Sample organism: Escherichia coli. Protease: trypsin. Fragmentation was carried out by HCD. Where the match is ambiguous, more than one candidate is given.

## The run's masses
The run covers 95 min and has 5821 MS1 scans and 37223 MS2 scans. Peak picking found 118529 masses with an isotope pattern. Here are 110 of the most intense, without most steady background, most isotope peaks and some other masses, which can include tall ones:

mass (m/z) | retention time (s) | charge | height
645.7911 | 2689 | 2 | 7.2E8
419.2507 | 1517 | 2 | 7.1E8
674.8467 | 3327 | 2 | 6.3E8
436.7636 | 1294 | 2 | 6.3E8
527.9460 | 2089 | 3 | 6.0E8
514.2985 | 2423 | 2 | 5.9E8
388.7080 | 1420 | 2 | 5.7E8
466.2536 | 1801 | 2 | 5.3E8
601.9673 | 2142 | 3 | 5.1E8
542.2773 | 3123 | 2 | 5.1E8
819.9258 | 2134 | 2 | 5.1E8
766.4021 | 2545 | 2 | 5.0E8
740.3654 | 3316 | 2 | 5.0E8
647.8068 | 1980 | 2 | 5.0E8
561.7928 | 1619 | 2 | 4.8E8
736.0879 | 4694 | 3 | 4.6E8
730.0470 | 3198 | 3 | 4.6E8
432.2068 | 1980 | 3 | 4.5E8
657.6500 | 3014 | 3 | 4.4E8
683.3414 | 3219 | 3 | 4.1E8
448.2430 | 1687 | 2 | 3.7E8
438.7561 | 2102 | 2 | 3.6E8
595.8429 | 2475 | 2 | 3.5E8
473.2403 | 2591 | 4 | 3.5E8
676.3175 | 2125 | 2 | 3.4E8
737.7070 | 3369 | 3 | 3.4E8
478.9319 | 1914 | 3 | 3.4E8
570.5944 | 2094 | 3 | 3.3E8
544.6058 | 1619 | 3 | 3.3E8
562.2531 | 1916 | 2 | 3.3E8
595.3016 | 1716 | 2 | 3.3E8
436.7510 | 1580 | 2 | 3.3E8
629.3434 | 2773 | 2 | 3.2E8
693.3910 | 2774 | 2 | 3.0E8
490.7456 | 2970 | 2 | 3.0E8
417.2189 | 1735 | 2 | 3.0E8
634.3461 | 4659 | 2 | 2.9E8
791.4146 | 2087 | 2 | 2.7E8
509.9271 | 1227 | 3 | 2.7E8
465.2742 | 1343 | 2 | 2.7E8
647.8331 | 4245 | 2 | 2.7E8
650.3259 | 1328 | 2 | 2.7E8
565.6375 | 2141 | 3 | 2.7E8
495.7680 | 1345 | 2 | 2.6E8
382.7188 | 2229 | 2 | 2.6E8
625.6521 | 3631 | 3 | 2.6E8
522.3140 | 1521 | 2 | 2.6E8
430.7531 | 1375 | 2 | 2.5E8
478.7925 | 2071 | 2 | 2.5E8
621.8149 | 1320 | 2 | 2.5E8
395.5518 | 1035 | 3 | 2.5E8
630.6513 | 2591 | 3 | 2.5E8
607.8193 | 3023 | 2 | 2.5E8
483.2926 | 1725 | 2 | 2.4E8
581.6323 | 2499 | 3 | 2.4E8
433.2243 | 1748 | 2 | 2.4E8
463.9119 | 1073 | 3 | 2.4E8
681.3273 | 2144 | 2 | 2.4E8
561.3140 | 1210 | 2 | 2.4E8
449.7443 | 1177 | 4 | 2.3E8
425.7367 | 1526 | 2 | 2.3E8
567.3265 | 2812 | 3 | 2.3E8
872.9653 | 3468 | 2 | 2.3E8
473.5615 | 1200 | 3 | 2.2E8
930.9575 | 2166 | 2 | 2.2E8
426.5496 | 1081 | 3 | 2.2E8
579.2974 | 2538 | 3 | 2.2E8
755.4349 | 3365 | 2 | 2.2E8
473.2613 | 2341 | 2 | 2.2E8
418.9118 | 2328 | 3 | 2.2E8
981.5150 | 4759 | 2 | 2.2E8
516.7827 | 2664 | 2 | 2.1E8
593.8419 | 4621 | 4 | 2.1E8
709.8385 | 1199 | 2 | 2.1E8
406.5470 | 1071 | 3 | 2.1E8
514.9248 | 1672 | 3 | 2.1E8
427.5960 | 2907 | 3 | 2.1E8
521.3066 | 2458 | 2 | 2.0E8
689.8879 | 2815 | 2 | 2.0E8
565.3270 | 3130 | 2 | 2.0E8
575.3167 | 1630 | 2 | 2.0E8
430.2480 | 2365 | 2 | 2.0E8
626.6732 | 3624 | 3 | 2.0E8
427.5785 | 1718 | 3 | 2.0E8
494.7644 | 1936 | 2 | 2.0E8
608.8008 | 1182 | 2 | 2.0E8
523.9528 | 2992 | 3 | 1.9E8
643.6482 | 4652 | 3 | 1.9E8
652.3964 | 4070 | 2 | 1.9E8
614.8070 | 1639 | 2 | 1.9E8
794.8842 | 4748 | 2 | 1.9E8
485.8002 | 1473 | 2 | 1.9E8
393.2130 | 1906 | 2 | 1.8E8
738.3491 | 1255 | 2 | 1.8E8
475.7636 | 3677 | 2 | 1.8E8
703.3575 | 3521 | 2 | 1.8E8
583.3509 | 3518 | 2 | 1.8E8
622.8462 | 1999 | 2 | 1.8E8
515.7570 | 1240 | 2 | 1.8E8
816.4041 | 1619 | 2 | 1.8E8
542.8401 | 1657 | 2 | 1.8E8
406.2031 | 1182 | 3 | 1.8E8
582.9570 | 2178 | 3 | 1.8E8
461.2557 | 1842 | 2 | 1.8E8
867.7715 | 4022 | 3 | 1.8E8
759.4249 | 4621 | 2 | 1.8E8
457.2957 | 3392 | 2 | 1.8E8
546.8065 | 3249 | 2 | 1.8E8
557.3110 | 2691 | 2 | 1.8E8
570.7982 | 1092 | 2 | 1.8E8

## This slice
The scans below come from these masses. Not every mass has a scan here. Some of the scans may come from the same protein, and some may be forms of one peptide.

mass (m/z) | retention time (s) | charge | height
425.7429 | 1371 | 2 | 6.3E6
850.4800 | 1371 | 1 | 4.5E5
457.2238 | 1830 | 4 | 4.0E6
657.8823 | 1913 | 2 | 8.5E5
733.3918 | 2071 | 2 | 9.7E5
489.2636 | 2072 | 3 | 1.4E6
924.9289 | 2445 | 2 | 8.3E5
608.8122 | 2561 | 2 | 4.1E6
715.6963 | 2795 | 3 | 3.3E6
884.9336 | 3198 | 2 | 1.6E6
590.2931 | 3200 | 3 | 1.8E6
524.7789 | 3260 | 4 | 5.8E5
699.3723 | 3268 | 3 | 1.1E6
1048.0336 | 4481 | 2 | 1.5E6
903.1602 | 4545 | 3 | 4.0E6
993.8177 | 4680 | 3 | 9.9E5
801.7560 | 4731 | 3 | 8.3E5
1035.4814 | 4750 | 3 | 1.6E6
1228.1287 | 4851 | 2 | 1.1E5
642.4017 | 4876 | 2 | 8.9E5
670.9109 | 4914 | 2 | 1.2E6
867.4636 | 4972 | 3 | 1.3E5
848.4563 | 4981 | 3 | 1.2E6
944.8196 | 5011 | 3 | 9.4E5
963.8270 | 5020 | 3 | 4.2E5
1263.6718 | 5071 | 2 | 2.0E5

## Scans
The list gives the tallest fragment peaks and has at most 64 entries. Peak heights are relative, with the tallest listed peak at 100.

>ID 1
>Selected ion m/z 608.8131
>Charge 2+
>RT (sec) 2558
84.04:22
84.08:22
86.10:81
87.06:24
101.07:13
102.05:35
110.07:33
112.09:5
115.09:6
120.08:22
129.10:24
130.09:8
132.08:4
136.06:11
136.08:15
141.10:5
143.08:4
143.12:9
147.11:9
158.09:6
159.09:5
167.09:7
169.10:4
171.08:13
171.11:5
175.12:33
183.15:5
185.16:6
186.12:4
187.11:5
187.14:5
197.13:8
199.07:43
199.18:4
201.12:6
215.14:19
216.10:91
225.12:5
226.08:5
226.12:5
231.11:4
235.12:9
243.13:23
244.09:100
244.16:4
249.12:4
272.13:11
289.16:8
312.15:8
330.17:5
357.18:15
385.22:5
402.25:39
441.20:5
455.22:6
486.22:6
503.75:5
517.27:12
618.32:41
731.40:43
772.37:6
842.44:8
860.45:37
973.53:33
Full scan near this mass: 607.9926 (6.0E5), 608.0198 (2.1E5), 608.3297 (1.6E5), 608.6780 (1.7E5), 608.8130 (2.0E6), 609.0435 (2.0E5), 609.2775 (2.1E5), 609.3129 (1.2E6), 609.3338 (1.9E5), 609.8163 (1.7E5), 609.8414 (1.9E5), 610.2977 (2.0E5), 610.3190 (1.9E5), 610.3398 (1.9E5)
Top candidate: [+57.0215]-GELEITDINR
Assignment confidence: medium, 70%
Annotated peaks:
m/z 84.04: E-18 immonium
m/z 86.10: L/I immonium
m/z 87.06: a1
m/z 102.05: E immonium
m/z 112.09: R-17 immonium
m/z 158.09: y1-17
m/z 175.12: y1
m/z 187.14: int IT-28
m/z 197.13: int IT-18
m/z 215.14: int IT
m/z 216.10: a2
m/z 225.12: int EL-18
m/z 226.08: b2-18
m/z 243.13: int EL
m/z 244.09: b2
m/z 272.13: y2-17
m/z 289.16: y2
m/z 312.15: int ITD-18
m/z 330.17: int ITD
m/z 357.18: b3
m/z 385.22: y3-17
m/z 402.25: y3
m/z 486.22: b4
m/z 517.27: y4
m/z 618.32: y5
m/z 731.40: y6
m/z 842.44: y7-18
m/z 860.45: y7
m/z 973.53: y8

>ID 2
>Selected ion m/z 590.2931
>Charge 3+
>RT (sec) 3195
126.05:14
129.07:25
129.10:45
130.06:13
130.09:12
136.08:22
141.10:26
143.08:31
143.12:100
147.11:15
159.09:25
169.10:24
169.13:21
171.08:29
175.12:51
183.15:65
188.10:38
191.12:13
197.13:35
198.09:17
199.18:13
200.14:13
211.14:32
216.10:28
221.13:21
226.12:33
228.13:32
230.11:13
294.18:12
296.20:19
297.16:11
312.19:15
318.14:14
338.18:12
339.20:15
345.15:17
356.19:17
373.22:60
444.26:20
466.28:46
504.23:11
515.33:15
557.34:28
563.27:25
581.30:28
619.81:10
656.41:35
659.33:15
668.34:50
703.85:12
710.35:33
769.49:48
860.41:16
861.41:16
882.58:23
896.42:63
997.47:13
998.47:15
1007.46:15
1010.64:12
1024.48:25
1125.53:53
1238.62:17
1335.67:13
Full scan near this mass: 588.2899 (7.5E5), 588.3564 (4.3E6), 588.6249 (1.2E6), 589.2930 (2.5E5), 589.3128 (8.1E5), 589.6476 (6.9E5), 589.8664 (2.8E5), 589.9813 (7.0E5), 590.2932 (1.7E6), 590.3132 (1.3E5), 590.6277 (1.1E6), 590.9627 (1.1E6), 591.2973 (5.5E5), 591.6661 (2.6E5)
Top candidate: NTFAPLTQWEDKYR
Assignment confidence: high, 99%
Annotated peaks:
m/z 136.08: Y immonium
m/z 159.09: W immonium
m/z 175.12: y1
m/z 188.10: a2
m/z 198.09: b2-18
m/z 216.10: b2
m/z 294.18: int PLT-18
m/z 312.19: int PLT
m/z 338.18: y2
m/z 345.15: b3-18
m/z 466.28: y3
m/z 504.23: y7-17(2+)
m/z 563.27: y8(2+)
m/z 581.30: y4
m/z 619.81: y9(2+)
m/z 659.33: y10-18(2+)
m/z 668.34: y10(2+)
m/z 703.85: y11(2+)
m/z 710.35: y5
m/z 896.42: y6
m/z 1007.46: y7-17
m/z 1024.48: y7
m/z 1125.53: y8
m/z 1238.62: y9
m/z 1335.67: y10

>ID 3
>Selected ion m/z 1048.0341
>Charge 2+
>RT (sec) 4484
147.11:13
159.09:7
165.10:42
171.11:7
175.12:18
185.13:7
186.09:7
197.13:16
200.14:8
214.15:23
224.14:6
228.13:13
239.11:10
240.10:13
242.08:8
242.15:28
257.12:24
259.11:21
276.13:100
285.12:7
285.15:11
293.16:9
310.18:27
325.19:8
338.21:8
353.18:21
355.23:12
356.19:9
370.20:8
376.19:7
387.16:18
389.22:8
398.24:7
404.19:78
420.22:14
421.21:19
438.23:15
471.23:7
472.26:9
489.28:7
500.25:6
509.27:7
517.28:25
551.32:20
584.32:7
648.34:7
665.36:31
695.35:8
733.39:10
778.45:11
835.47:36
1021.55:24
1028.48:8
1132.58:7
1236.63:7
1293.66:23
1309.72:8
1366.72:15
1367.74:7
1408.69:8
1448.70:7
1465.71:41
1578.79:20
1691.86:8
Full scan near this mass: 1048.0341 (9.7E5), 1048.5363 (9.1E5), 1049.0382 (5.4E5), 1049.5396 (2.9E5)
Top candidate: FQQLLGDGSQWGLNLQYK
Assignment confidence: high, 99%
Annotated peaks:
m/z 147.11: y1
m/z 159.09: W immonium
m/z 171.11: int LG
m/z 200.14: int LN-28
m/z 214.15: int QL-28
m/z 228.13: int LN
m/z 242.15: int QL
m/z 257.12: int QQ
m/z 259.11: b2-17
m/z 276.13: b2
m/z 285.15: int GLN
m/z 310.18: y2
m/z 355.23: int QLL
m/z 356.19: int NLQ
m/z 376.19: a3
m/z 387.16: b3-17
m/z 404.19: b3
m/z 420.22: y3-18
m/z 421.21: y3-17
m/z 438.23: y3
m/z 489.28: a4
m/z 500.25: b4-17
m/z 517.28: b4
m/z 551.32: y4
m/z 648.34: y5-17
m/z 665.36: y5
m/z 778.45: y6
m/z 835.47: y7
m/z 1021.55: y8
m/z 1132.58: y9-17
m/z 1236.63: y10
m/z 1293.66: y11
m/z 1408.69: y12
m/z 1465.71: y13
m/z 1578.79: y14
m/z 1691.86: y15

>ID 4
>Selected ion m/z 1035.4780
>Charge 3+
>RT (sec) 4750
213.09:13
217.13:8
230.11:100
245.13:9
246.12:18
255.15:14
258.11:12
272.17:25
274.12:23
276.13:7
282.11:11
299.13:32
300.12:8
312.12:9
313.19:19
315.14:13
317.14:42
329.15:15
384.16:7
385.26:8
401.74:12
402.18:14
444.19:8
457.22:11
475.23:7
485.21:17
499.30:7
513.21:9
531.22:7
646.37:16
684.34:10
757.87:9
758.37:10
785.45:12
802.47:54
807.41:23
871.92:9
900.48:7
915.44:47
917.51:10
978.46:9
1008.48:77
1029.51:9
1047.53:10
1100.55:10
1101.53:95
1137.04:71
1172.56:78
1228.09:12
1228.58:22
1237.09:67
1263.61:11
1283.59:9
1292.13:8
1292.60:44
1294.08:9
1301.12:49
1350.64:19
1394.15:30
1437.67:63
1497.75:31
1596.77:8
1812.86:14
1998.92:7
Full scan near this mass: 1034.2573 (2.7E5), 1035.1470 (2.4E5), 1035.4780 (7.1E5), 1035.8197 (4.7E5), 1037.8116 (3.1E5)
Top candidate: TQSWQEAAWWSEVFSYAEDRFNLPR picked at isotope +1
Assignment confidence: fairly high, 90%
Annotated peaks:
m/z 213.09: b2-17
m/z 230.11: b2
m/z 246.12: int SW-28
m/z 255.15: y2-17
m/z 258.11: int QE
m/z 272.17: y2
m/z 274.12: int SW
m/z 299.13: b3-18
m/z 300.12: b3-17
m/z 315.14: int WQ
m/z 317.14: b3
m/z 329.15: int QEA
m/z 384.16: int QSW-18
m/z 385.26: y3
m/z 401.74: y6(2+)
m/z 402.18: int QSW
m/z 444.19: int WQE
m/z 485.21: b4-18
m/z 499.30: y4
m/z 531.22: int SWQE
m/z 646.37: y5
m/z 684.34: y11(2+)
m/z 757.87: y12(2+)
m/z 758.37: y12(2+) iso1
m/z 785.45: y6-17
m/z 802.47: y6
m/z 807.41: y13(2+)
m/z 871.92: y14(2+)
m/z 915.44: y15(2+)
m/z 1008.48: y16(2+)
m/z 1029.51: y8-17
m/z 1100.55: y9-17
m/z 1101.53: y17(2+)
m/z 1137.04: y18(2+)
m/z 1172.56: y19(2+)
m/z 1228.09: y20-18(2+)
m/z 1228.58: y20-18(2+) iso1
m/z 1237.09: y20(2+)
m/z 1263.61: y10-17
m/z 1292.60: y21-17(2+)
m/z 1294.08: b21-18(2+)
m/z 1301.12: y21(2+)
m/z 1350.64: y11-17
m/z 1394.15: y22(2+)
m/z 1437.67: y23(2+)
m/z 1596.77: y13-17
m/z 1812.86: y15-17
m/z 1998.92: y16-17

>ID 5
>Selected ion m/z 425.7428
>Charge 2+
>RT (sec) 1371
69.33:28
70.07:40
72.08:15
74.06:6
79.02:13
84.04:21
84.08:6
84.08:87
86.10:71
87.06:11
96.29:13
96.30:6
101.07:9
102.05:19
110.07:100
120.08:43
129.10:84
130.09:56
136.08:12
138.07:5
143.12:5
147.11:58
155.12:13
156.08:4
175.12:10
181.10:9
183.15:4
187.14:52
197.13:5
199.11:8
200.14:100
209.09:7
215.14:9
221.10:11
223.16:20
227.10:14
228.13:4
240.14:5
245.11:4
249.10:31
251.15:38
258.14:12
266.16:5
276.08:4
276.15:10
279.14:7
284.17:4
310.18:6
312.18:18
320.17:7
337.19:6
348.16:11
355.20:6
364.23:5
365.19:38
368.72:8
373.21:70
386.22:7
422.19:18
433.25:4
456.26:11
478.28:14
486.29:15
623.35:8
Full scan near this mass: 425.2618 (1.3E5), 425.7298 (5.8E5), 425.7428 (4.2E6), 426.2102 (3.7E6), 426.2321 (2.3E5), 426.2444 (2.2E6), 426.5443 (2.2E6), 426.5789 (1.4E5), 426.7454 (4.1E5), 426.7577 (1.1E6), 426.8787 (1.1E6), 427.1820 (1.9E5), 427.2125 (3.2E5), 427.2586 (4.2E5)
Top candidate: [+57.0215]-GLHLPEK
Assignment confidence: fairly high, 85%
Annotated peaks:
m/z 70.07: P immonium
m/z 84.04: E-18 immonium
m/z 84.08: K-17 immonium
m/z 86.10: L/I immonium
m/z 87.06: a1
m/z 102.05: E immonium
m/z 110.07: H immonium
m/z 129.10: y1-18
m/z 130.09: y1-17
m/z 147.11: y1
m/z 199.11: int PE-28
m/z 200.14: a2
m/z 209.09: int PE-18
m/z 223.16: int LH-28
m/z 227.10: int PE
m/z 228.13: b2
m/z 251.15: int LH
m/z 258.14: y2-18
m/z 276.15: y2
m/z 312.18: y5(2+)
m/z 355.20: y3-18
m/z 364.23: int LHL
m/z 365.19: b3
m/z 368.72: y6(2+)
m/z 373.21: y3
m/z 478.28: b4
m/z 486.29: y4
m/z 623.35: y5

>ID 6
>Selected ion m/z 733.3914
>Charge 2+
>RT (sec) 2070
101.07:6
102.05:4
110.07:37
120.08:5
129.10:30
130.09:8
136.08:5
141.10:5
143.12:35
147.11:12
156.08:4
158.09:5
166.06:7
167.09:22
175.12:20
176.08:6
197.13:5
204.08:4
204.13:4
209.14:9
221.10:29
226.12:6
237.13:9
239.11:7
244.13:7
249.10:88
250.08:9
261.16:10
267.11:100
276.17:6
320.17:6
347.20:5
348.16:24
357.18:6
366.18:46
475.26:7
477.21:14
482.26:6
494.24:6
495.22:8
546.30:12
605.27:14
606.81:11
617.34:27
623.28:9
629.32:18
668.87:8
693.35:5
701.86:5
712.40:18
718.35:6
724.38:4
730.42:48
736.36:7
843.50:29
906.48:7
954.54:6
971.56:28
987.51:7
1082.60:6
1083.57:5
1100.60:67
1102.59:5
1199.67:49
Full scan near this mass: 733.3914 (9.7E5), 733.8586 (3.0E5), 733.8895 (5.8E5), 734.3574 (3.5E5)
Top candidate: EHVEQILAAQATR
Assignment confidence: high, 99%
Annotated peaks:
m/z 101.07: Q immonium
m/z 102.05: a1
m/z 110.07: H immonium
m/z 158.09: y1-17
m/z 175.12: y1
m/z 209.14: int HV-28
m/z 237.13: int HV
m/z 239.11: a2
m/z 249.10: b2-18
m/z 267.11: b2
m/z 276.17: y2
m/z 347.20: y3
m/z 348.16: b3-18
m/z 357.18: int VEQ
m/z 366.18: b3
m/z 475.26: y4
m/z 477.21: b4-18
m/z 494.24: int HVEQ
m/z 495.22: b4
m/z 546.30: y5
m/z 605.27: b5-18
m/z 617.34: y6
m/z 623.28: b5
m/z 668.87: y12(2+)
m/z 718.35: b6-18
m/z 724.38: parent-18(2+)
m/z 730.42: y7
m/z 736.36: b6
m/z 843.50: y8
m/z 954.54: y9-17
m/z 971.56: y9
m/z 1083.57: y10-17
m/z 1100.60: y10
m/z 1199.67: y11

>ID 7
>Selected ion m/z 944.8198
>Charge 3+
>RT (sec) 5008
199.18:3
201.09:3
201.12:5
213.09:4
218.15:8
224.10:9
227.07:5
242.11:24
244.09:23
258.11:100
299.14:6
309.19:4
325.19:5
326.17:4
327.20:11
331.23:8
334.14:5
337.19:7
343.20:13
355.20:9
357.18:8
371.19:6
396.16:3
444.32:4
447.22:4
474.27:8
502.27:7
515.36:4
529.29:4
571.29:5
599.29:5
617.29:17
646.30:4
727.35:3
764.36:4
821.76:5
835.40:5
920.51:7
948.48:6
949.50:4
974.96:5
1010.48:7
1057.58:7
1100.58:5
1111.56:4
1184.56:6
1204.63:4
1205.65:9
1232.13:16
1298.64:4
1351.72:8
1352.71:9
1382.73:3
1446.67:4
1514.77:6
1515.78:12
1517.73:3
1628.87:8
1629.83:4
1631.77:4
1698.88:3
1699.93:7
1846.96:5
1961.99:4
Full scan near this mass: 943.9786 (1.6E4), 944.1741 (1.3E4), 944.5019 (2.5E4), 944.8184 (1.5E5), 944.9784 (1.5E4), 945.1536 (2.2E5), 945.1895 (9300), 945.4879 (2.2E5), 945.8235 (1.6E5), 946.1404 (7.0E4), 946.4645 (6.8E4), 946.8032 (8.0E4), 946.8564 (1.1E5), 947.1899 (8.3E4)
Top candidate: GEAIPGSLFDFALYFFHNYQALLAK
Assignment confidence: high, 99%
Annotated peaks:
m/z 201.12: y2-17
m/z 218.15: y2
m/z 224.10: int PGS-18
m/z 242.11: int PGS
m/z 258.11: b3
m/z 331.23: y3
m/z 334.14: int DFA
m/z 343.20: a4
m/z 355.20: int IPGS
m/z 371.19: b4
m/z 444.32: y4
m/z 447.22: int DFAL
m/z 502.27: int PGSLF
m/z 515.36: y5
m/z 529.29: y9(2+)
m/z 571.29: int LYFF
m/z 617.29: int PGSLFD
m/z 920.51: y8
m/z 1057.58: y9
m/z 1204.63: y10
m/z 1351.72: y11
m/z 1352.71: y11 iso1
m/z 1514.77: y12

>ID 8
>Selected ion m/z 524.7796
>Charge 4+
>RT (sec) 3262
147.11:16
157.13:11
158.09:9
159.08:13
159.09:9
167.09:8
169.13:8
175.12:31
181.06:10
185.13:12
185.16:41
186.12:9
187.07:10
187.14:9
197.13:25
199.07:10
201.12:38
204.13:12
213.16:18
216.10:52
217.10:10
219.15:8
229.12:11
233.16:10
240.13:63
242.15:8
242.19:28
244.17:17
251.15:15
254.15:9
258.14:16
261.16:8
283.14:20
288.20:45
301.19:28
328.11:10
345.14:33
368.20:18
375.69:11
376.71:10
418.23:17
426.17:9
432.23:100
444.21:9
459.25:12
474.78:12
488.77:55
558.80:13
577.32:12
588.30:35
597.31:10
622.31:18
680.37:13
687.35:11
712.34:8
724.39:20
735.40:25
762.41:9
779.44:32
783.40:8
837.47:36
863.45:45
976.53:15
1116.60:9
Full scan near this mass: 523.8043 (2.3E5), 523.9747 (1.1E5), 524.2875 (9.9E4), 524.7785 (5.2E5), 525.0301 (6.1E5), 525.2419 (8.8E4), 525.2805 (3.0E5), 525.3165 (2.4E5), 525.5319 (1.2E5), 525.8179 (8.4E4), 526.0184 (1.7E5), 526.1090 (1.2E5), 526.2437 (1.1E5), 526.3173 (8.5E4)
Top candidate: LHAHYLQLASQFVSQEKP
Assignment confidence: fairly high, 90%
Annotated peaks:
m/z 244.17: y2
m/z 251.15: b2
m/z 345.14: int SQE
m/z 368.20: b6(2+)
m/z 432.23: b7(2+)
m/z 444.21: int VSQE
m/z 459.25: b4
m/z 488.77: b8(2+)
m/z 558.80: b10-18(2+)
m/z 588.30: y5
m/z 622.31: b5
m/z 735.40: b6
m/z 863.45: b7
m/z 976.53: b8
m/z 1116.60: b10-18

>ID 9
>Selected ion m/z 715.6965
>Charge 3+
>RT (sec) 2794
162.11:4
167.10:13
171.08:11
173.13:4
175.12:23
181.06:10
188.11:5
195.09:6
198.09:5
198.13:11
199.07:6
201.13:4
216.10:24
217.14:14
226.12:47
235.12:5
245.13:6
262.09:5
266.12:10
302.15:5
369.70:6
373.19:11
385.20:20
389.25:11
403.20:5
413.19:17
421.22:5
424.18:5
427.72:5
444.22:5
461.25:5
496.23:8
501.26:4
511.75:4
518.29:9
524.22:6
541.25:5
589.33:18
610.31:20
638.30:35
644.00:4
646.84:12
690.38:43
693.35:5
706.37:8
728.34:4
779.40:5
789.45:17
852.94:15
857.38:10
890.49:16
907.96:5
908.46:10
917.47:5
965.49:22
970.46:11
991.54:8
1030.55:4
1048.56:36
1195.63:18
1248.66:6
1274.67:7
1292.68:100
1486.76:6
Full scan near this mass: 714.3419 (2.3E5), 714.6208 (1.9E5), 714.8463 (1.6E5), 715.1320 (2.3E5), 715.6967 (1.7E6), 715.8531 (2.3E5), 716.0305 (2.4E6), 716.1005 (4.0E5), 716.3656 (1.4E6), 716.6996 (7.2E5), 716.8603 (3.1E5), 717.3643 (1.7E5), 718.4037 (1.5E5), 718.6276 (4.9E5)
Top candidate: TNPQFAGHPFGTTVTAETLR
Assignment confidence: high, 99%
Annotated peaks:
m/z 195.09: int GH
m/z 235.12: int HP
m/z 266.12: int AGH
m/z 302.15: int PFG
m/z 373.19: int PQF
m/z 389.25: y3
m/z 413.19: int FAGH
m/z 424.18: b4-17
m/z 444.22: int PQFA
m/z 518.29: y4
m/z 589.33: y5
m/z 638.30: int PQFAGH
m/z 644.00: y18(3+)
m/z 646.84: y12(2+)
m/z 690.38: y6
m/z 706.37: y13-18(2+)
m/z 779.40: y15(2+)
m/z 789.45: y7
m/z 852.94: y16(2+)
m/z 890.49: y8
m/z 907.96: y17-18(2+)
m/z 908.46: y17-17(2+)
m/z 965.49: y18(2+)
m/z 991.54: y9
m/z 1030.55: y10-18
m/z 1048.56: y10
m/z 1195.63: y11
m/z 1274.67: y12-18
m/z 1292.68: y12
m/z 1486.76: y14

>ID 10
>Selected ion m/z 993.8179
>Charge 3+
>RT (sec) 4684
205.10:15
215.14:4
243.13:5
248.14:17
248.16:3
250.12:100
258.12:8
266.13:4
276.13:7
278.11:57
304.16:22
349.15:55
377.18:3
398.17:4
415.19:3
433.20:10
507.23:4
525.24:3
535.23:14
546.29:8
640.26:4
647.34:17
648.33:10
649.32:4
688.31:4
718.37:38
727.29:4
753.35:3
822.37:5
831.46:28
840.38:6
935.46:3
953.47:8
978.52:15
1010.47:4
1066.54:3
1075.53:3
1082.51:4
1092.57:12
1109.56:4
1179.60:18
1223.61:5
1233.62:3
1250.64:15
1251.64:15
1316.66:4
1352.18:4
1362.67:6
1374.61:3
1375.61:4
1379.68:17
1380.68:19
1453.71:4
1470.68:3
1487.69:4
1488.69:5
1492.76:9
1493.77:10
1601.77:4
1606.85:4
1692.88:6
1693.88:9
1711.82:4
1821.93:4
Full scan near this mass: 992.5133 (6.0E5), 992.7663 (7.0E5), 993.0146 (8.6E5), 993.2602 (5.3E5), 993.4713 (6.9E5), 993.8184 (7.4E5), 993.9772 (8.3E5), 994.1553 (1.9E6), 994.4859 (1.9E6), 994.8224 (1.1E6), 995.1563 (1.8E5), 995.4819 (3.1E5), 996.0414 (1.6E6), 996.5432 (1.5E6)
Top candidate: [+57.0215]-GYAWLDTGTHQSLIEASNFIATIEER
Assignment confidence: medium, 75%
Annotated peaks:
m/z 215.14: int TI
m/z 243.13: int IE
m/z 250.12: a2
m/z 258.12: int AW
m/z 266.13: int HQ
m/z 278.11: b2
m/z 304.16: y2
m/z 349.15: b3
m/z 415.19: y3-18
m/z 433.20: y3
m/z 507.23: a4
m/z 535.23: b4
m/z 546.29: y4
m/z 647.34: y5
m/z 718.37: y6
m/z 831.46: y7
m/z 978.52: y8
m/z 1092.57: y9
m/z 1179.60: y10
m/z 1233.62: y11-17
m/z 1250.64: y11
m/z 1251.64: y11 iso1
m/z 1374.61: b12
m/z 1375.61: b12 iso1
m/z 1379.68: y12
m/z 1380.68: y12 iso1
m/z 1487.69: b13
m/z 1488.69: b13 iso1
m/z 1492.76: y13
m/z 1493.77: y13 iso1
m/z 1692.88: y15
m/z 1693.88: y15 iso1

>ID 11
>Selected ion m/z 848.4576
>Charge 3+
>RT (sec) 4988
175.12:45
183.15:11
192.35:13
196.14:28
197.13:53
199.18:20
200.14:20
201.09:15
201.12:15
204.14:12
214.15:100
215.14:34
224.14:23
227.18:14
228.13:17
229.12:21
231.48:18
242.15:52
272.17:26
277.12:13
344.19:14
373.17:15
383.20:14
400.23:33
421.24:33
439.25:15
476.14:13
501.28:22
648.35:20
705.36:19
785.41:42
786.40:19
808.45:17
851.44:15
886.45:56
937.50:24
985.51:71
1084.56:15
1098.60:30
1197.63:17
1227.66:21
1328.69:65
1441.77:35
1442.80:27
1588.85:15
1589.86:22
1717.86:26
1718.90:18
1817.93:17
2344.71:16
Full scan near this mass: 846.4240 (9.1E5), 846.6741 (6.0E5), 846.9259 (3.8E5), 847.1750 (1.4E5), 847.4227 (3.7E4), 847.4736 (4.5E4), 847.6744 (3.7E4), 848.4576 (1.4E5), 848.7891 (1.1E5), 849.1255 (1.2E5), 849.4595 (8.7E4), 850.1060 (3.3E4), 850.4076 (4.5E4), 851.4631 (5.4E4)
Top candidate: QILTAEAVEFLTELVTHFTPQR
Assignment confidence: high, 99%
Annotated peaks:
m/z 175.12: y1
m/z 197.13: int LT-18
m/z 199.18: int IL-28
m/z 201.09: int AE
m/z 201.12: int VT
m/z 214.15: a2
m/z 215.14: int LT
m/z 224.14: b2-18
m/z 227.18: int IL
m/z 229.12: int VE
m/z 242.15: b2
m/z 277.12: int EF
m/z 373.17: int TAEA
m/z 383.20: y3-17
m/z 400.23: y3
m/z 439.25: b4-17
m/z 501.28: y4
m/z 648.35: y5
m/z 785.41: y6
m/z 786.40: y13-17(2+)
m/z 808.45: b8-18
m/z 886.45: y7
m/z 937.50: b9-18
m/z 985.51: y8
m/z 1084.56: b10-18
m/z 1098.60: y9
m/z 1227.66: y10
m/z 1328.69: y11
m/z 1441.77: y12
m/z 1588.85: y13
m/z 1589.86: y13 iso1

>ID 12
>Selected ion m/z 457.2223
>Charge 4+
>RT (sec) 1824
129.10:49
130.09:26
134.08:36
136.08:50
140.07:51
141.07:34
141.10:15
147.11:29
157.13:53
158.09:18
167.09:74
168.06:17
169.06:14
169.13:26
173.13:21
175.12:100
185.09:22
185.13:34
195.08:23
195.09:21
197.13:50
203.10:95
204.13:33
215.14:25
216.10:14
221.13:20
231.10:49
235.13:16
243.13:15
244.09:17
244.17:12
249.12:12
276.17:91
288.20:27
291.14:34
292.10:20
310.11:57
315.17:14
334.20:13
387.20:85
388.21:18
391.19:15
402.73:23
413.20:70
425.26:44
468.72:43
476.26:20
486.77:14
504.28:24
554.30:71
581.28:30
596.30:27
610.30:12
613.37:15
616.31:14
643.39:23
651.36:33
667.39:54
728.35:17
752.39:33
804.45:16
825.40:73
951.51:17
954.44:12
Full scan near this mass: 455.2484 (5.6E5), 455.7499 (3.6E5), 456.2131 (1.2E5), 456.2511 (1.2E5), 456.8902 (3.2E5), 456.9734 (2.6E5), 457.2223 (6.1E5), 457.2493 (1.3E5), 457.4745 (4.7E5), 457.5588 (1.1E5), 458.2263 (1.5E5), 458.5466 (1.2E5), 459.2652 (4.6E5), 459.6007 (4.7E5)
Top candidate: unidentified

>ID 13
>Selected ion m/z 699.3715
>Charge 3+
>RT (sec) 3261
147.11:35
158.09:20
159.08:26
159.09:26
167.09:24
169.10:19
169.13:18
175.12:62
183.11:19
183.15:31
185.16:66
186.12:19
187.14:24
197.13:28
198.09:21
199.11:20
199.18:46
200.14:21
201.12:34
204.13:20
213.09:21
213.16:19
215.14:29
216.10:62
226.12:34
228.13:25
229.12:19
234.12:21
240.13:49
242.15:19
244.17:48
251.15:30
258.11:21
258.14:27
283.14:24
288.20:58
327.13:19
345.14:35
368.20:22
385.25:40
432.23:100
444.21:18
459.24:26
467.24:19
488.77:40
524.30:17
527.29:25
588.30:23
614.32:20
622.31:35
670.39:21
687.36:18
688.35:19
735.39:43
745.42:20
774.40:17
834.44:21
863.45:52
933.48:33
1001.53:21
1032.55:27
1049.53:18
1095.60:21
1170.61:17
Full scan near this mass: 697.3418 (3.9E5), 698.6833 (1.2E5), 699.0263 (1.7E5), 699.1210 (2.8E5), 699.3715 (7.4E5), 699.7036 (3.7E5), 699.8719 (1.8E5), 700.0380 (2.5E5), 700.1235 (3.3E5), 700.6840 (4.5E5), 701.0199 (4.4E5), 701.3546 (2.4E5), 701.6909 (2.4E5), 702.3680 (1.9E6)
The same neutral mass as scan 8, in a different charge state and at about the same time. Shared peaks include scan 8's b5, b6, b6(2+), b7, b7(2+), b8(2+), y2 and y5.
Top candidate: LHAHYLQLASQFVSQEKP
Assignment confidence: high, 99%
Annotated peaks:
m/z 244.17: y2
m/z 251.15: b2
m/z 327.13: int SQE-18
m/z 345.14: int SQE
m/z 368.20: b6(2+)
m/z 432.23: b7(2+)
m/z 459.24: b4
m/z 488.77: b8(2+)
m/z 524.30: b9(2+)
m/z 588.30: y5
m/z 622.31: b5
m/z 687.36: y6
m/z 735.39: b6
m/z 834.44: y7
m/z 863.45: b7
m/z 1049.53: y9

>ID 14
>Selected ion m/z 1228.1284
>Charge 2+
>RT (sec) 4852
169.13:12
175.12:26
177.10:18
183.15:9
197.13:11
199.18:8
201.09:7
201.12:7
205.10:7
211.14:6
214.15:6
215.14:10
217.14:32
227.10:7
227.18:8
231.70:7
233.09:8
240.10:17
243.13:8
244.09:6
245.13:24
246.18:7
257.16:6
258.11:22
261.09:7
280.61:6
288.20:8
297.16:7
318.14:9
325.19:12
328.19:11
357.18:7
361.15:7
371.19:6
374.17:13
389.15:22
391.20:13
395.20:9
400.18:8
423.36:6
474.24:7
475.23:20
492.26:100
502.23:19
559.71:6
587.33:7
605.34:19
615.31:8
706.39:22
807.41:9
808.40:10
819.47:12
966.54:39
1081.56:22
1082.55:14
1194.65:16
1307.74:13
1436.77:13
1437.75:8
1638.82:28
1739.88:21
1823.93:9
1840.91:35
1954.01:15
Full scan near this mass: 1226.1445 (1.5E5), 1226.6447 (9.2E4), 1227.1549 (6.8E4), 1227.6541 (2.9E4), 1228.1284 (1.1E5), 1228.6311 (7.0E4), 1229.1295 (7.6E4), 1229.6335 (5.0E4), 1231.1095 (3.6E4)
Top candidate: LMEQITTSDELIDFLTLPGYR
Assignment confidence: high, 99%
Annotated peaks:
m/z 175.12: y1
m/z 183.15: int LP-28
m/z 197.13: int IT-18
m/z 199.18: int LI-28
m/z 211.14: int LP
m/z 215.14: int IT
m/z 217.14: a2
m/z 227.18: int LI
m/z 233.09: int ME-28
m/z 240.10: int EQ-18
m/z 243.13: int EL
m/z 245.13: b2
m/z 258.11: int EQ
m/z 261.09: int ME
m/z 318.14: int PGY
m/z 371.19: int EQI
m/z 374.17: b3
m/z 389.15: int MEQ
m/z 395.20: y3
m/z 474.24: a4
m/z 475.23: y4-17
m/z 492.26: y4
m/z 502.23: b4
m/z 605.34: y5
m/z 615.31: b5
m/z 706.39: y6
m/z 819.47: y7
m/z 966.54: y8
m/z 1081.56: y9
m/z 1194.65: y10
m/z 1307.74: y11
m/z 1436.77: y12
m/z 1638.82: y14
m/z 1739.88: y15
m/z 1823.93: y16-17
m/z 1840.91: y16
m/z 1954.01: y17

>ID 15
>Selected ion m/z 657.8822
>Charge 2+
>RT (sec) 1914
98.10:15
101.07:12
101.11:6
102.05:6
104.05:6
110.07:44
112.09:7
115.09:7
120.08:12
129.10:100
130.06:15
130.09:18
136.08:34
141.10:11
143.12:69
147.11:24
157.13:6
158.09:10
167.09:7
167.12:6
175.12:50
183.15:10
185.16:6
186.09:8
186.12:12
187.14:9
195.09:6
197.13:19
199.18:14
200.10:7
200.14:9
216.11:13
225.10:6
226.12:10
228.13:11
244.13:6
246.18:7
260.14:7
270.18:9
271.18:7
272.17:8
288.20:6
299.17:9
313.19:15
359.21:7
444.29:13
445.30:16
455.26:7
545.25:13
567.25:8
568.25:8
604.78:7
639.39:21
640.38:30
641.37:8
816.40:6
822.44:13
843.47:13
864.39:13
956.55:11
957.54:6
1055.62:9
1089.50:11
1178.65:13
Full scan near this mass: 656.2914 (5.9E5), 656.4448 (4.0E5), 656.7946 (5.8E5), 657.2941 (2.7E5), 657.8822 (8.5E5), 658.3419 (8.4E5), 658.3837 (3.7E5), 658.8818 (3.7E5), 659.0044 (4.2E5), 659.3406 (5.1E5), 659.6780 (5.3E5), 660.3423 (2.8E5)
Top candidate: KMVINALNANVK
Assignment confidence: fairly high, 90%
Annotated peaks:
m/z 101.11: a1
m/z 104.05: M immonium
m/z 129.10: y1-18
m/z 130.09: y1-17
m/z 147.11: y1
m/z 246.18: y2
m/z 260.14: b2
m/z 359.21: b3
m/z 641.37: y6-17
m/z 843.47: y8
m/z 956.55: y9
m/z 1055.62: y10

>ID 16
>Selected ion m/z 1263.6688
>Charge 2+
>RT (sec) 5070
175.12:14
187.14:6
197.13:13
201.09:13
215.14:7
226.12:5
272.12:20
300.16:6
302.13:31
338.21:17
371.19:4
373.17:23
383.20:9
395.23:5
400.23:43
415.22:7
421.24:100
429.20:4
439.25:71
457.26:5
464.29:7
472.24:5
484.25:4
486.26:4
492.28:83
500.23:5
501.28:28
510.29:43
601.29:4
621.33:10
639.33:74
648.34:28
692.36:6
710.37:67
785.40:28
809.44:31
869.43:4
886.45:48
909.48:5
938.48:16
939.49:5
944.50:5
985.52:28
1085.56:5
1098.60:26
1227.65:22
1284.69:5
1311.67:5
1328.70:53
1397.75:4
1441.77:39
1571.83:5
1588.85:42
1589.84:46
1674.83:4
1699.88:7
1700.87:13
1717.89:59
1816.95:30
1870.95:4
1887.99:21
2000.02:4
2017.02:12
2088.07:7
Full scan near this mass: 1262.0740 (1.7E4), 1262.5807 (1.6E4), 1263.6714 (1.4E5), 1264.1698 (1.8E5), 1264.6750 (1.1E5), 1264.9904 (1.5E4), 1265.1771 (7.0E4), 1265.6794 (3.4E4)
Against scan 11, the neutral mass is about 17.03 Da lighter. Recurring here: scan 11's y6, y7, y8, y9, y10, y11, y12 and y13.
Top candidate: [-17.0265]-QILTAEAVEFLTELVTHFTPQR
Assignment confidence: high, 99%
Annotated peaks:
m/z 175.12: y1
m/z 187.14: int LT-28
m/z 197.13: a2
m/z 201.09: int AE
m/z 215.14: int LT
m/z 226.12: int PQ
m/z 272.12: int AEA
m/z 300.16: int EAV
m/z 302.13: int TAE
m/z 338.21: b3
m/z 371.19: int AEAV
m/z 373.17: int TAEA
m/z 383.20: y3-17
m/z 400.23: y3
m/z 415.22: int LTAE
m/z 421.24: b4-18
m/z 429.20: int EAVE
m/z 439.25: b4
m/z 484.25: y4-17
m/z 492.28: b5-18
m/z 501.28: y4
m/z 510.29: b5
m/z 621.33: b6-18
m/z 639.33: b6
m/z 648.34: y5
m/z 692.36: b7-18
m/z 710.37: b7
m/z 785.40: y6
m/z 809.44: b8
m/z 869.43: y7-17
m/z 886.45: y7
m/z 938.48: b9
m/z 944.50: y16(2+)
m/z 985.52: y8
m/z 1085.56: b10
m/z 1098.60: y9
m/z 1227.65: y10
m/z 1311.67: y11-17
m/z 1328.70: y11
m/z 1441.77: y12
m/z 1571.83: y13-17
m/z 1588.85: y13
m/z 1589.84: y13 iso1
m/z 1699.88: y14-18
m/z 1700.87: y14-17
m/z 1717.89: y14
m/z 1816.95: y15
m/z 1870.95: y16-17
m/z 1887.99: y16
m/z 2000.02: y17-17
m/z 2017.02: y17
m/z 2088.07: y18

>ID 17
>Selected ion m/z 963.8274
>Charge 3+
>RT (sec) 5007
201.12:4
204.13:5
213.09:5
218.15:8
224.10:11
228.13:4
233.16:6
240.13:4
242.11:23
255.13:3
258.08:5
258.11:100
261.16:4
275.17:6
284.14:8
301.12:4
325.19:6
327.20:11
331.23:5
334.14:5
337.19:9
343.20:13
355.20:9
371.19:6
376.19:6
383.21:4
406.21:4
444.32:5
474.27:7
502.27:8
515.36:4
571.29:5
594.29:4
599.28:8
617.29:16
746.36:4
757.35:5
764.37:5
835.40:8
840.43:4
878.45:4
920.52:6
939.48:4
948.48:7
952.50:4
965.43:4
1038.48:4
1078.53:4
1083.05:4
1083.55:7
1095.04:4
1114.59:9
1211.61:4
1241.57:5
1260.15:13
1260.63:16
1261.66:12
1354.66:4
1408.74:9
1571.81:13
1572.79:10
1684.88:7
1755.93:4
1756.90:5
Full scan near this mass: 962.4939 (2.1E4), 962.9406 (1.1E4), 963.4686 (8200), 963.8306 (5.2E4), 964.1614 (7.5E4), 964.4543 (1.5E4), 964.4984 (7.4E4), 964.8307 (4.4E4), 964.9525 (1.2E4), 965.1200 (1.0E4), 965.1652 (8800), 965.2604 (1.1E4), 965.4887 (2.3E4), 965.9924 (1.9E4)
Relative to scan 7, this peptide measures about 57.02 Da heavier. Recurring here: that scan's b3, b4, y2, y3, y4, y5 and y8. Moved by the same mass: scan 7's y9 to 1114.59, y10 to 1261.66, y11 to 1408.74, y12 to 1571.81.
Top candidate: GEAIPGSLFDFALYFFH[+57.0215]NYQALLAK
Assignment confidence: fairly high, 90%
Annotated peaks:
m/z 201.12: y2-17
m/z 218.15: y2
m/z 224.10: int PGS-18
m/z 233.16: int LF-28
m/z 242.11: int PGS
m/z 258.11: b3
m/z 261.16: int LF
m/z 331.23: y3
m/z 334.14: int DFA
m/z 343.20: a4
m/z 355.20: int IPGS
m/z 371.19: b4
m/z 376.19: int LFD
m/z 444.32: y4
m/z 502.27: int PGSLF
m/z 515.36: y5
m/z 594.29: b7-18
m/z 617.29: int PGSLFD
m/z 878.45: y14(2+)
m/z 920.52: y8
m/z 1083.05: y17(2+)
m/z 1083.55: y17(2+) iso1
m/z 1114.59: y9
m/z 1211.61: y20(2+)
m/z 1260.15: y21(2+)
m/z 1261.66: y10
m/z 1408.74: y11
m/z 1571.81: y12
m/z 1684.88: y13
m/z 1755.93: y14

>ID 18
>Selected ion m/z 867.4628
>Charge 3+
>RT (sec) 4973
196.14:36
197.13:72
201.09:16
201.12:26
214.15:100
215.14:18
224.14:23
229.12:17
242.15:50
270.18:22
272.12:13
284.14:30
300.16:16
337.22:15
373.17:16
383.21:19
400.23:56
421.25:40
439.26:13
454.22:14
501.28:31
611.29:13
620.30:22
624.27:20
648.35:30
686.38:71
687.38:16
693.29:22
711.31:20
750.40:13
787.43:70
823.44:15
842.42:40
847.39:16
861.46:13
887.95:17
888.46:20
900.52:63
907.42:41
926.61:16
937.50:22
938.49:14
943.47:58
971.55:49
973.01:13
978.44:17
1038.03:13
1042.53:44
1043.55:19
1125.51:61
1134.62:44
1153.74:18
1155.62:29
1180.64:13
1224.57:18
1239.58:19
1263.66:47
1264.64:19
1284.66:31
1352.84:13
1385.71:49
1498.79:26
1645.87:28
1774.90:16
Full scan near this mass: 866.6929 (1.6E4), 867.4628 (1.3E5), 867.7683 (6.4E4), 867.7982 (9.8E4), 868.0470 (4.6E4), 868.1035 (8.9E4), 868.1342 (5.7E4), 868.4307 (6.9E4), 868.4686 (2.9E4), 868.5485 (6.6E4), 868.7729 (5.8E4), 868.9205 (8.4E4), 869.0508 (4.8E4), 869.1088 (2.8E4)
Against scan 11, this peptide measures about 57.02 Da heavier. Shared peaks include scan 11's b2, y3, y4 and y5. Shifted by that mass: that scan's y6 to 842.42, y7 to 943.47, y8 to 1042.53, y9 to 1155.62, y10 to 1284.66.
Top candidate: QILTAEAVEFLTELVTH[+57.0215]FTPQR
Assignment confidence: fairly high, 90%
Annotated peaks:
m/z 197.13: int LT-18
m/z 201.09: int AE
m/z 201.12: int VT
m/z 214.15: a2
m/z 215.14: int LT
m/z 224.14: b2-18
m/z 229.12: int VE
m/z 242.15: b2
m/z 272.12: int AEA
m/z 300.16: int EAV
m/z 337.22: b3-18
m/z 373.17: int TAEA
m/z 383.21: y3-17
m/z 400.23: y3
m/z 439.26: b4-17
m/z 501.28: y4
m/z 648.35: y5
m/z 823.44: y13(2+)
m/z 842.42: y6
m/z 861.46: parent-18(3+)
m/z 887.95: y14(2+)
m/z 937.50: y15(2+)
m/z 938.49: b9-17
m/z 943.47: y7
m/z 973.01: y16(2+)
m/z 1042.53: y8
m/z 1155.62: y9
m/z 1284.66: y10
m/z 1385.71: y11
m/z 1498.79: y12
m/z 1645.87: y13
m/z 1774.90: y14

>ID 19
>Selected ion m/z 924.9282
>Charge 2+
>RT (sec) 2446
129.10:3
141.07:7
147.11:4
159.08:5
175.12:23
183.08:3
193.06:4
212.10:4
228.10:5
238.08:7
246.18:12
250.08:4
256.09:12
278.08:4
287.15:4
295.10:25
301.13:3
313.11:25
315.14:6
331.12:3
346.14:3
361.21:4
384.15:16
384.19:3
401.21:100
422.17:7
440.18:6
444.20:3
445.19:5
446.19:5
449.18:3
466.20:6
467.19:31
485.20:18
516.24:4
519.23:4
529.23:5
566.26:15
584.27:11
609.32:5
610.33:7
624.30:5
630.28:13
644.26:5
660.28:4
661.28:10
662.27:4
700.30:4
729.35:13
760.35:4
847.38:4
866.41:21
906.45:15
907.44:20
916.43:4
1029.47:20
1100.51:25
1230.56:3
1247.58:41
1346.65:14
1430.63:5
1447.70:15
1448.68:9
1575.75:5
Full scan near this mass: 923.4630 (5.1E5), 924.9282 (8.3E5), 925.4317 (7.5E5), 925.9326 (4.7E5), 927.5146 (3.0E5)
Top candidate: [+57.0215]-ESGATVFAYHVNDPER
Assignment confidence: low, 60%
Lower-ranked matches: E[+57.0215]SGATVFAYHVNDPER [very low, 5%]
Too few site-determining ions to place the modification firmly.
Annotated peaks (first sequence):
m/z 159.08: a1
m/z 175.12: y1
m/z 256.09: b2-18
m/z 301.13: int YH
m/z 313.11: b3-18
m/z 331.12: b3
m/z 384.15: b4-18
m/z 384.19: y3-17
m/z 401.21: y3
m/z 466.20: int HVND
m/z 485.20: b5-18
m/z 516.24: y4
m/z 519.23: int FAYH
m/z 584.27: b6-18
m/z 624.30: y10(2+)
m/z 630.28: y5
m/z 729.35: y6
m/z 866.41: y7
m/z 1029.47: y8
m/z 1100.51: y9
m/z 1247.58: y10
m/z 1346.65: y11
m/z 1430.63: b13-18
m/z 1447.70: y12
m/z 1575.75: y14

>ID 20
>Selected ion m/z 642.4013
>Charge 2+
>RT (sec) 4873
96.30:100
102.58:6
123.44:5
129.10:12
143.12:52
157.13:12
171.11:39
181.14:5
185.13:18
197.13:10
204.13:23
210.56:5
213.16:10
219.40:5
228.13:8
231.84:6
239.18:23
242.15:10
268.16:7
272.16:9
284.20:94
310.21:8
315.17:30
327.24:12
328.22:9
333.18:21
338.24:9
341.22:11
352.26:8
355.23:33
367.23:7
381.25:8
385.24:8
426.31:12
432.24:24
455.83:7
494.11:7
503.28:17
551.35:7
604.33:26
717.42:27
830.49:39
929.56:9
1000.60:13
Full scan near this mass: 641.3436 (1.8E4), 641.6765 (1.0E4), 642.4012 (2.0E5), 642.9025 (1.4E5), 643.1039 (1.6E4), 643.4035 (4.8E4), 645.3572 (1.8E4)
Top candidate: GLLAVLLTAVEGK
Assignment confidence: high, 99%
Annotated peaks:
m/z 129.10: y1-18
m/z 143.12: a2
m/z 157.13: int LA-28
m/z 171.11: b2
m/z 185.13: int LA
m/z 204.13: y2
m/z 213.16: int VL
m/z 272.16: int TAV
m/z 284.20: b3
m/z 310.21: int LLT-18
m/z 315.17: y3-18
m/z 327.24: a4
m/z 328.22: int LLT
m/z 333.18: y3
m/z 355.23: b4
m/z 432.24: y4
m/z 503.28: y5
m/z 604.33: y6
m/z 717.42: y7
m/z 830.49: y8
m/z 929.56: y9
m/z 1000.60: y10

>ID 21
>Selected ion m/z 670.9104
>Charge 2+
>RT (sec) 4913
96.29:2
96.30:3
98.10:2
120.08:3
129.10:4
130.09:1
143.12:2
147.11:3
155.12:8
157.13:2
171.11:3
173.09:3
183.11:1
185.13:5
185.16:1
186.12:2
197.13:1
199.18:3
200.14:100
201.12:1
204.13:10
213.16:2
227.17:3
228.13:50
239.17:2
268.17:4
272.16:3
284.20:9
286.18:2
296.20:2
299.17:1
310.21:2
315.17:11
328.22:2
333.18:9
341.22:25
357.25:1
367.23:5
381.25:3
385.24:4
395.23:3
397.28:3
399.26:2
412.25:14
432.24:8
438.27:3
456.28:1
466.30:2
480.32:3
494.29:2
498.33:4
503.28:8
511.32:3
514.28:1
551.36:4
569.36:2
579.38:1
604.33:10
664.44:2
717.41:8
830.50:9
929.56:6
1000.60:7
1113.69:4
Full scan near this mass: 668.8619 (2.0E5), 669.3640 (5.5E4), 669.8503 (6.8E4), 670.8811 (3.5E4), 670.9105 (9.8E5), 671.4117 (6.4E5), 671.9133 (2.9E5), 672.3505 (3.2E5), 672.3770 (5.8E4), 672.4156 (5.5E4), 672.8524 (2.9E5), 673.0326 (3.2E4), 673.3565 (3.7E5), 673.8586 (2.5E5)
Relative to scan 20, this peptide measures about 57.02 Da heavier. Recurring here: scan 20's y3, y4, y5, y6, y7, y8, y9 and y10. Moved by the same mass: that scan's b2 to 228.13, b3 to 341.22, b4 to 412.25.
Top candidate: [+57.0215]-GLLAVLLTAVEGK
Assignment confidence: medium, 65%
Annotated peaks:
m/z 129.10: y1-18
m/z 130.09: y1-17
m/z 143.12: int AV-28
m/z 147.11: y1
m/z 157.13: int LA-28
m/z 171.11: int AV
m/z 173.09: int TA
m/z 185.13: int LA
m/z 185.16: int VL-28
m/z 186.12: y2-18
m/z 199.18: int LL-28
m/z 200.14: a2
m/z 204.13: y2
m/z 213.16: int VL
m/z 227.17: int LL
m/z 228.13: b2
m/z 268.17: int LTA-18
m/z 272.16: int TAV
m/z 284.20: int LAV
m/z 286.18: int LTA
m/z 310.21: int LLT-18
m/z 315.17: y3-18
m/z 328.22: int LLT
m/z 333.18: y3
m/z 341.22: b3
m/z 385.24: int LTAV
m/z 397.28: int LLAV
m/z 399.26: int LLTA
m/z 412.25: b4
m/z 432.24: y4
m/z 456.28: y9-18(2+)
m/z 503.28: y5
m/z 511.32: b5
m/z 604.33: y6
m/z 717.41: y7
m/z 830.50: y8
m/z 929.56: y9
m/z 1000.60: y10
m/z 1113.69: y11

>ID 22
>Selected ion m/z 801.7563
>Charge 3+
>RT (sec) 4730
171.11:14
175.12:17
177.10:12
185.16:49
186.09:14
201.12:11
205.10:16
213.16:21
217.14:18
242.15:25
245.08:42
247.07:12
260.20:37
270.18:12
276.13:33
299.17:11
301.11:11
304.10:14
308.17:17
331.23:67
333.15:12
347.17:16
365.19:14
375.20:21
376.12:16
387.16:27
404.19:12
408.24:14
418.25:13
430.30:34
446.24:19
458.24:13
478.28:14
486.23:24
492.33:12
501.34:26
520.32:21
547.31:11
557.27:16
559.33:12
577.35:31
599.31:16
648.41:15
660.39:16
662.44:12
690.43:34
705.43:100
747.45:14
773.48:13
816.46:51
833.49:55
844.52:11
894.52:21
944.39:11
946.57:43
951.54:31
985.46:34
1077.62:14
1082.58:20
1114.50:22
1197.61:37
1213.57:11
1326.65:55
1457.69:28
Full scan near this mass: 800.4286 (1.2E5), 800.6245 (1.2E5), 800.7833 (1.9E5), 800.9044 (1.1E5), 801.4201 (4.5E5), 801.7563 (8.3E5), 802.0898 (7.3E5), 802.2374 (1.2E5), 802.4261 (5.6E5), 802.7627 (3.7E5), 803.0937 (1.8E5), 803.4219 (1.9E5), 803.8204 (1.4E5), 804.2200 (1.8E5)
Top candidate: IVGIHGIGFGMDEMLQGFAVALK
Assignment confidence: high, 99%
Annotated peaks:
m/z 171.11: int GI
m/z 177.10: int GF-28
m/z 185.16: a2
m/z 186.09: int QG
m/z 205.10: int GF
m/z 213.16: b2
m/z 242.15: int LQ
m/z 245.08: int DE
m/z 247.07: int MD
m/z 260.20: y2
m/z 270.18: b3
m/z 276.13: int GFA
m/z 299.17: int LQG
m/z 304.10: int GMD
m/z 308.17: int GIH
m/z 331.23: y3
m/z 333.15: int QGF
m/z 365.19: int GIHG
m/z 375.20: int GIGF
m/z 376.12: int MDE
m/z 404.19: int QGFA
m/z 430.30: y4
m/z 446.24: int LQGF
m/z 492.33: a5
m/z 501.34: y5
m/z 520.32: b5
m/z 577.35: b6
m/z 599.31: b12(2+)
m/z 648.41: y6
m/z 690.43: b7
m/z 705.43: y7
m/z 747.45: b8
m/z 816.46: y8-17
m/z 833.49: y8
m/z 894.52: b9
m/z 946.57: y9
m/z 951.54: b10
m/z 1077.62: y10
m/z 1082.58: b11
m/z 1197.61: b12
m/z 1326.65: b13
m/z 1457.69: b14

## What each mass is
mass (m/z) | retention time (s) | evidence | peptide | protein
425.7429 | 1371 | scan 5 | [+57.0215]-GLHLPEK | aceB
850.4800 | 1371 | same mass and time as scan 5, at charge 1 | [+57.0215]-GLHLPEK | aceB
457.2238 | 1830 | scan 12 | unknown | -
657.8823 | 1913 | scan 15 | KMVINALNANVK | aceB
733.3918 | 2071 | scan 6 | EHVEQILAAQATR | coaE
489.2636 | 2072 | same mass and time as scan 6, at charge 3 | EHVEQILAAQATR | coaE
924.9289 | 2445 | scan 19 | [+57.0215]-ESGATVFAYHVNDPER (uncertain) | rfbA, if the peptide is right
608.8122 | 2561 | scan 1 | [+57.0215]-GELEITDINR (uncertain) | rfbA, if the peptide is right
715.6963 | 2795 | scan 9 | TNPQFAGHPFGTTVTAETLR | csdE
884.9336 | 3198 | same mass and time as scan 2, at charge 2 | NTFAPLTQWEDKYR | csdE
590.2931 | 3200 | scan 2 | NTFAPLTQWEDKYR | csdE
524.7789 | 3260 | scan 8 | LHAHYLQLASQFVSQEKP | coaE
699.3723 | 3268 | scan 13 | LHAHYLQLASQFVSQEKP | coaE
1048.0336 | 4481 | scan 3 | FQQLLGDGSQWGLNLQYK | rfbA
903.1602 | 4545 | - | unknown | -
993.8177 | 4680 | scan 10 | [+57.0215]-GYAWLDTGTHQSLIEASNFIATIEER (uncertain) | rfbA, if the peptide is right
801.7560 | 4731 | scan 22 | IVGIHGIGFGMDEMLQGFAVALK | gor
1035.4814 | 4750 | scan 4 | TQSWQEAAWWSEVFSYAEDRFNLPR picked at isotope +1 | aceB
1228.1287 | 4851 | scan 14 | LMEQITTSDELIDFLTLPGYR | aceB
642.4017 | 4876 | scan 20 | GLLAVLLTAVEGK | csdE
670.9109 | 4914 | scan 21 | [+57.0215]-GLLAVLLTAVEGK (uncertain) | csdE, if the peptide is right
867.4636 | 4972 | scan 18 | QILTAEAVEFLTELVTH[+57.0215]FTPQR | aceB
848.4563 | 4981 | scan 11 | QILTAEAVEFLTELVTHFTPQR | aceB
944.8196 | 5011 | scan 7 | GEAIPGSLFDFALYFFHNYQALLAK | aceB
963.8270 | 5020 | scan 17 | GEAIPGSLFDFALYFFH[+57.0215]NYQALLAK | aceB
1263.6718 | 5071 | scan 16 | [-17.0265]-QILTAEAVEFLTELVTHFTPQR | aceB

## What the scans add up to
- Scans 2, 9 and 20: 3 peptides of Sulfur acceptor protein CsdE (csdE, P0AGF3). These scans cover residues 2-35 and 90-102 of its 147 residues. Scan 21 may belong here too.
- Scans 4, 5, 7, 11, 14, 15, 16, 17 and 18: 6 peptides of Malate synthase A (aceB, P08997). These scans cover residues 23-44, 101-112, 169-175, 181-205, 216-240 and 510-530 of its 533 residues.
- Scans 6, 8 and 13: 2 peptides of Dephospho-CoA kinase (coaE, P0A6J0). These scans cover residues 150-162 and 189-206 of its 206 residues.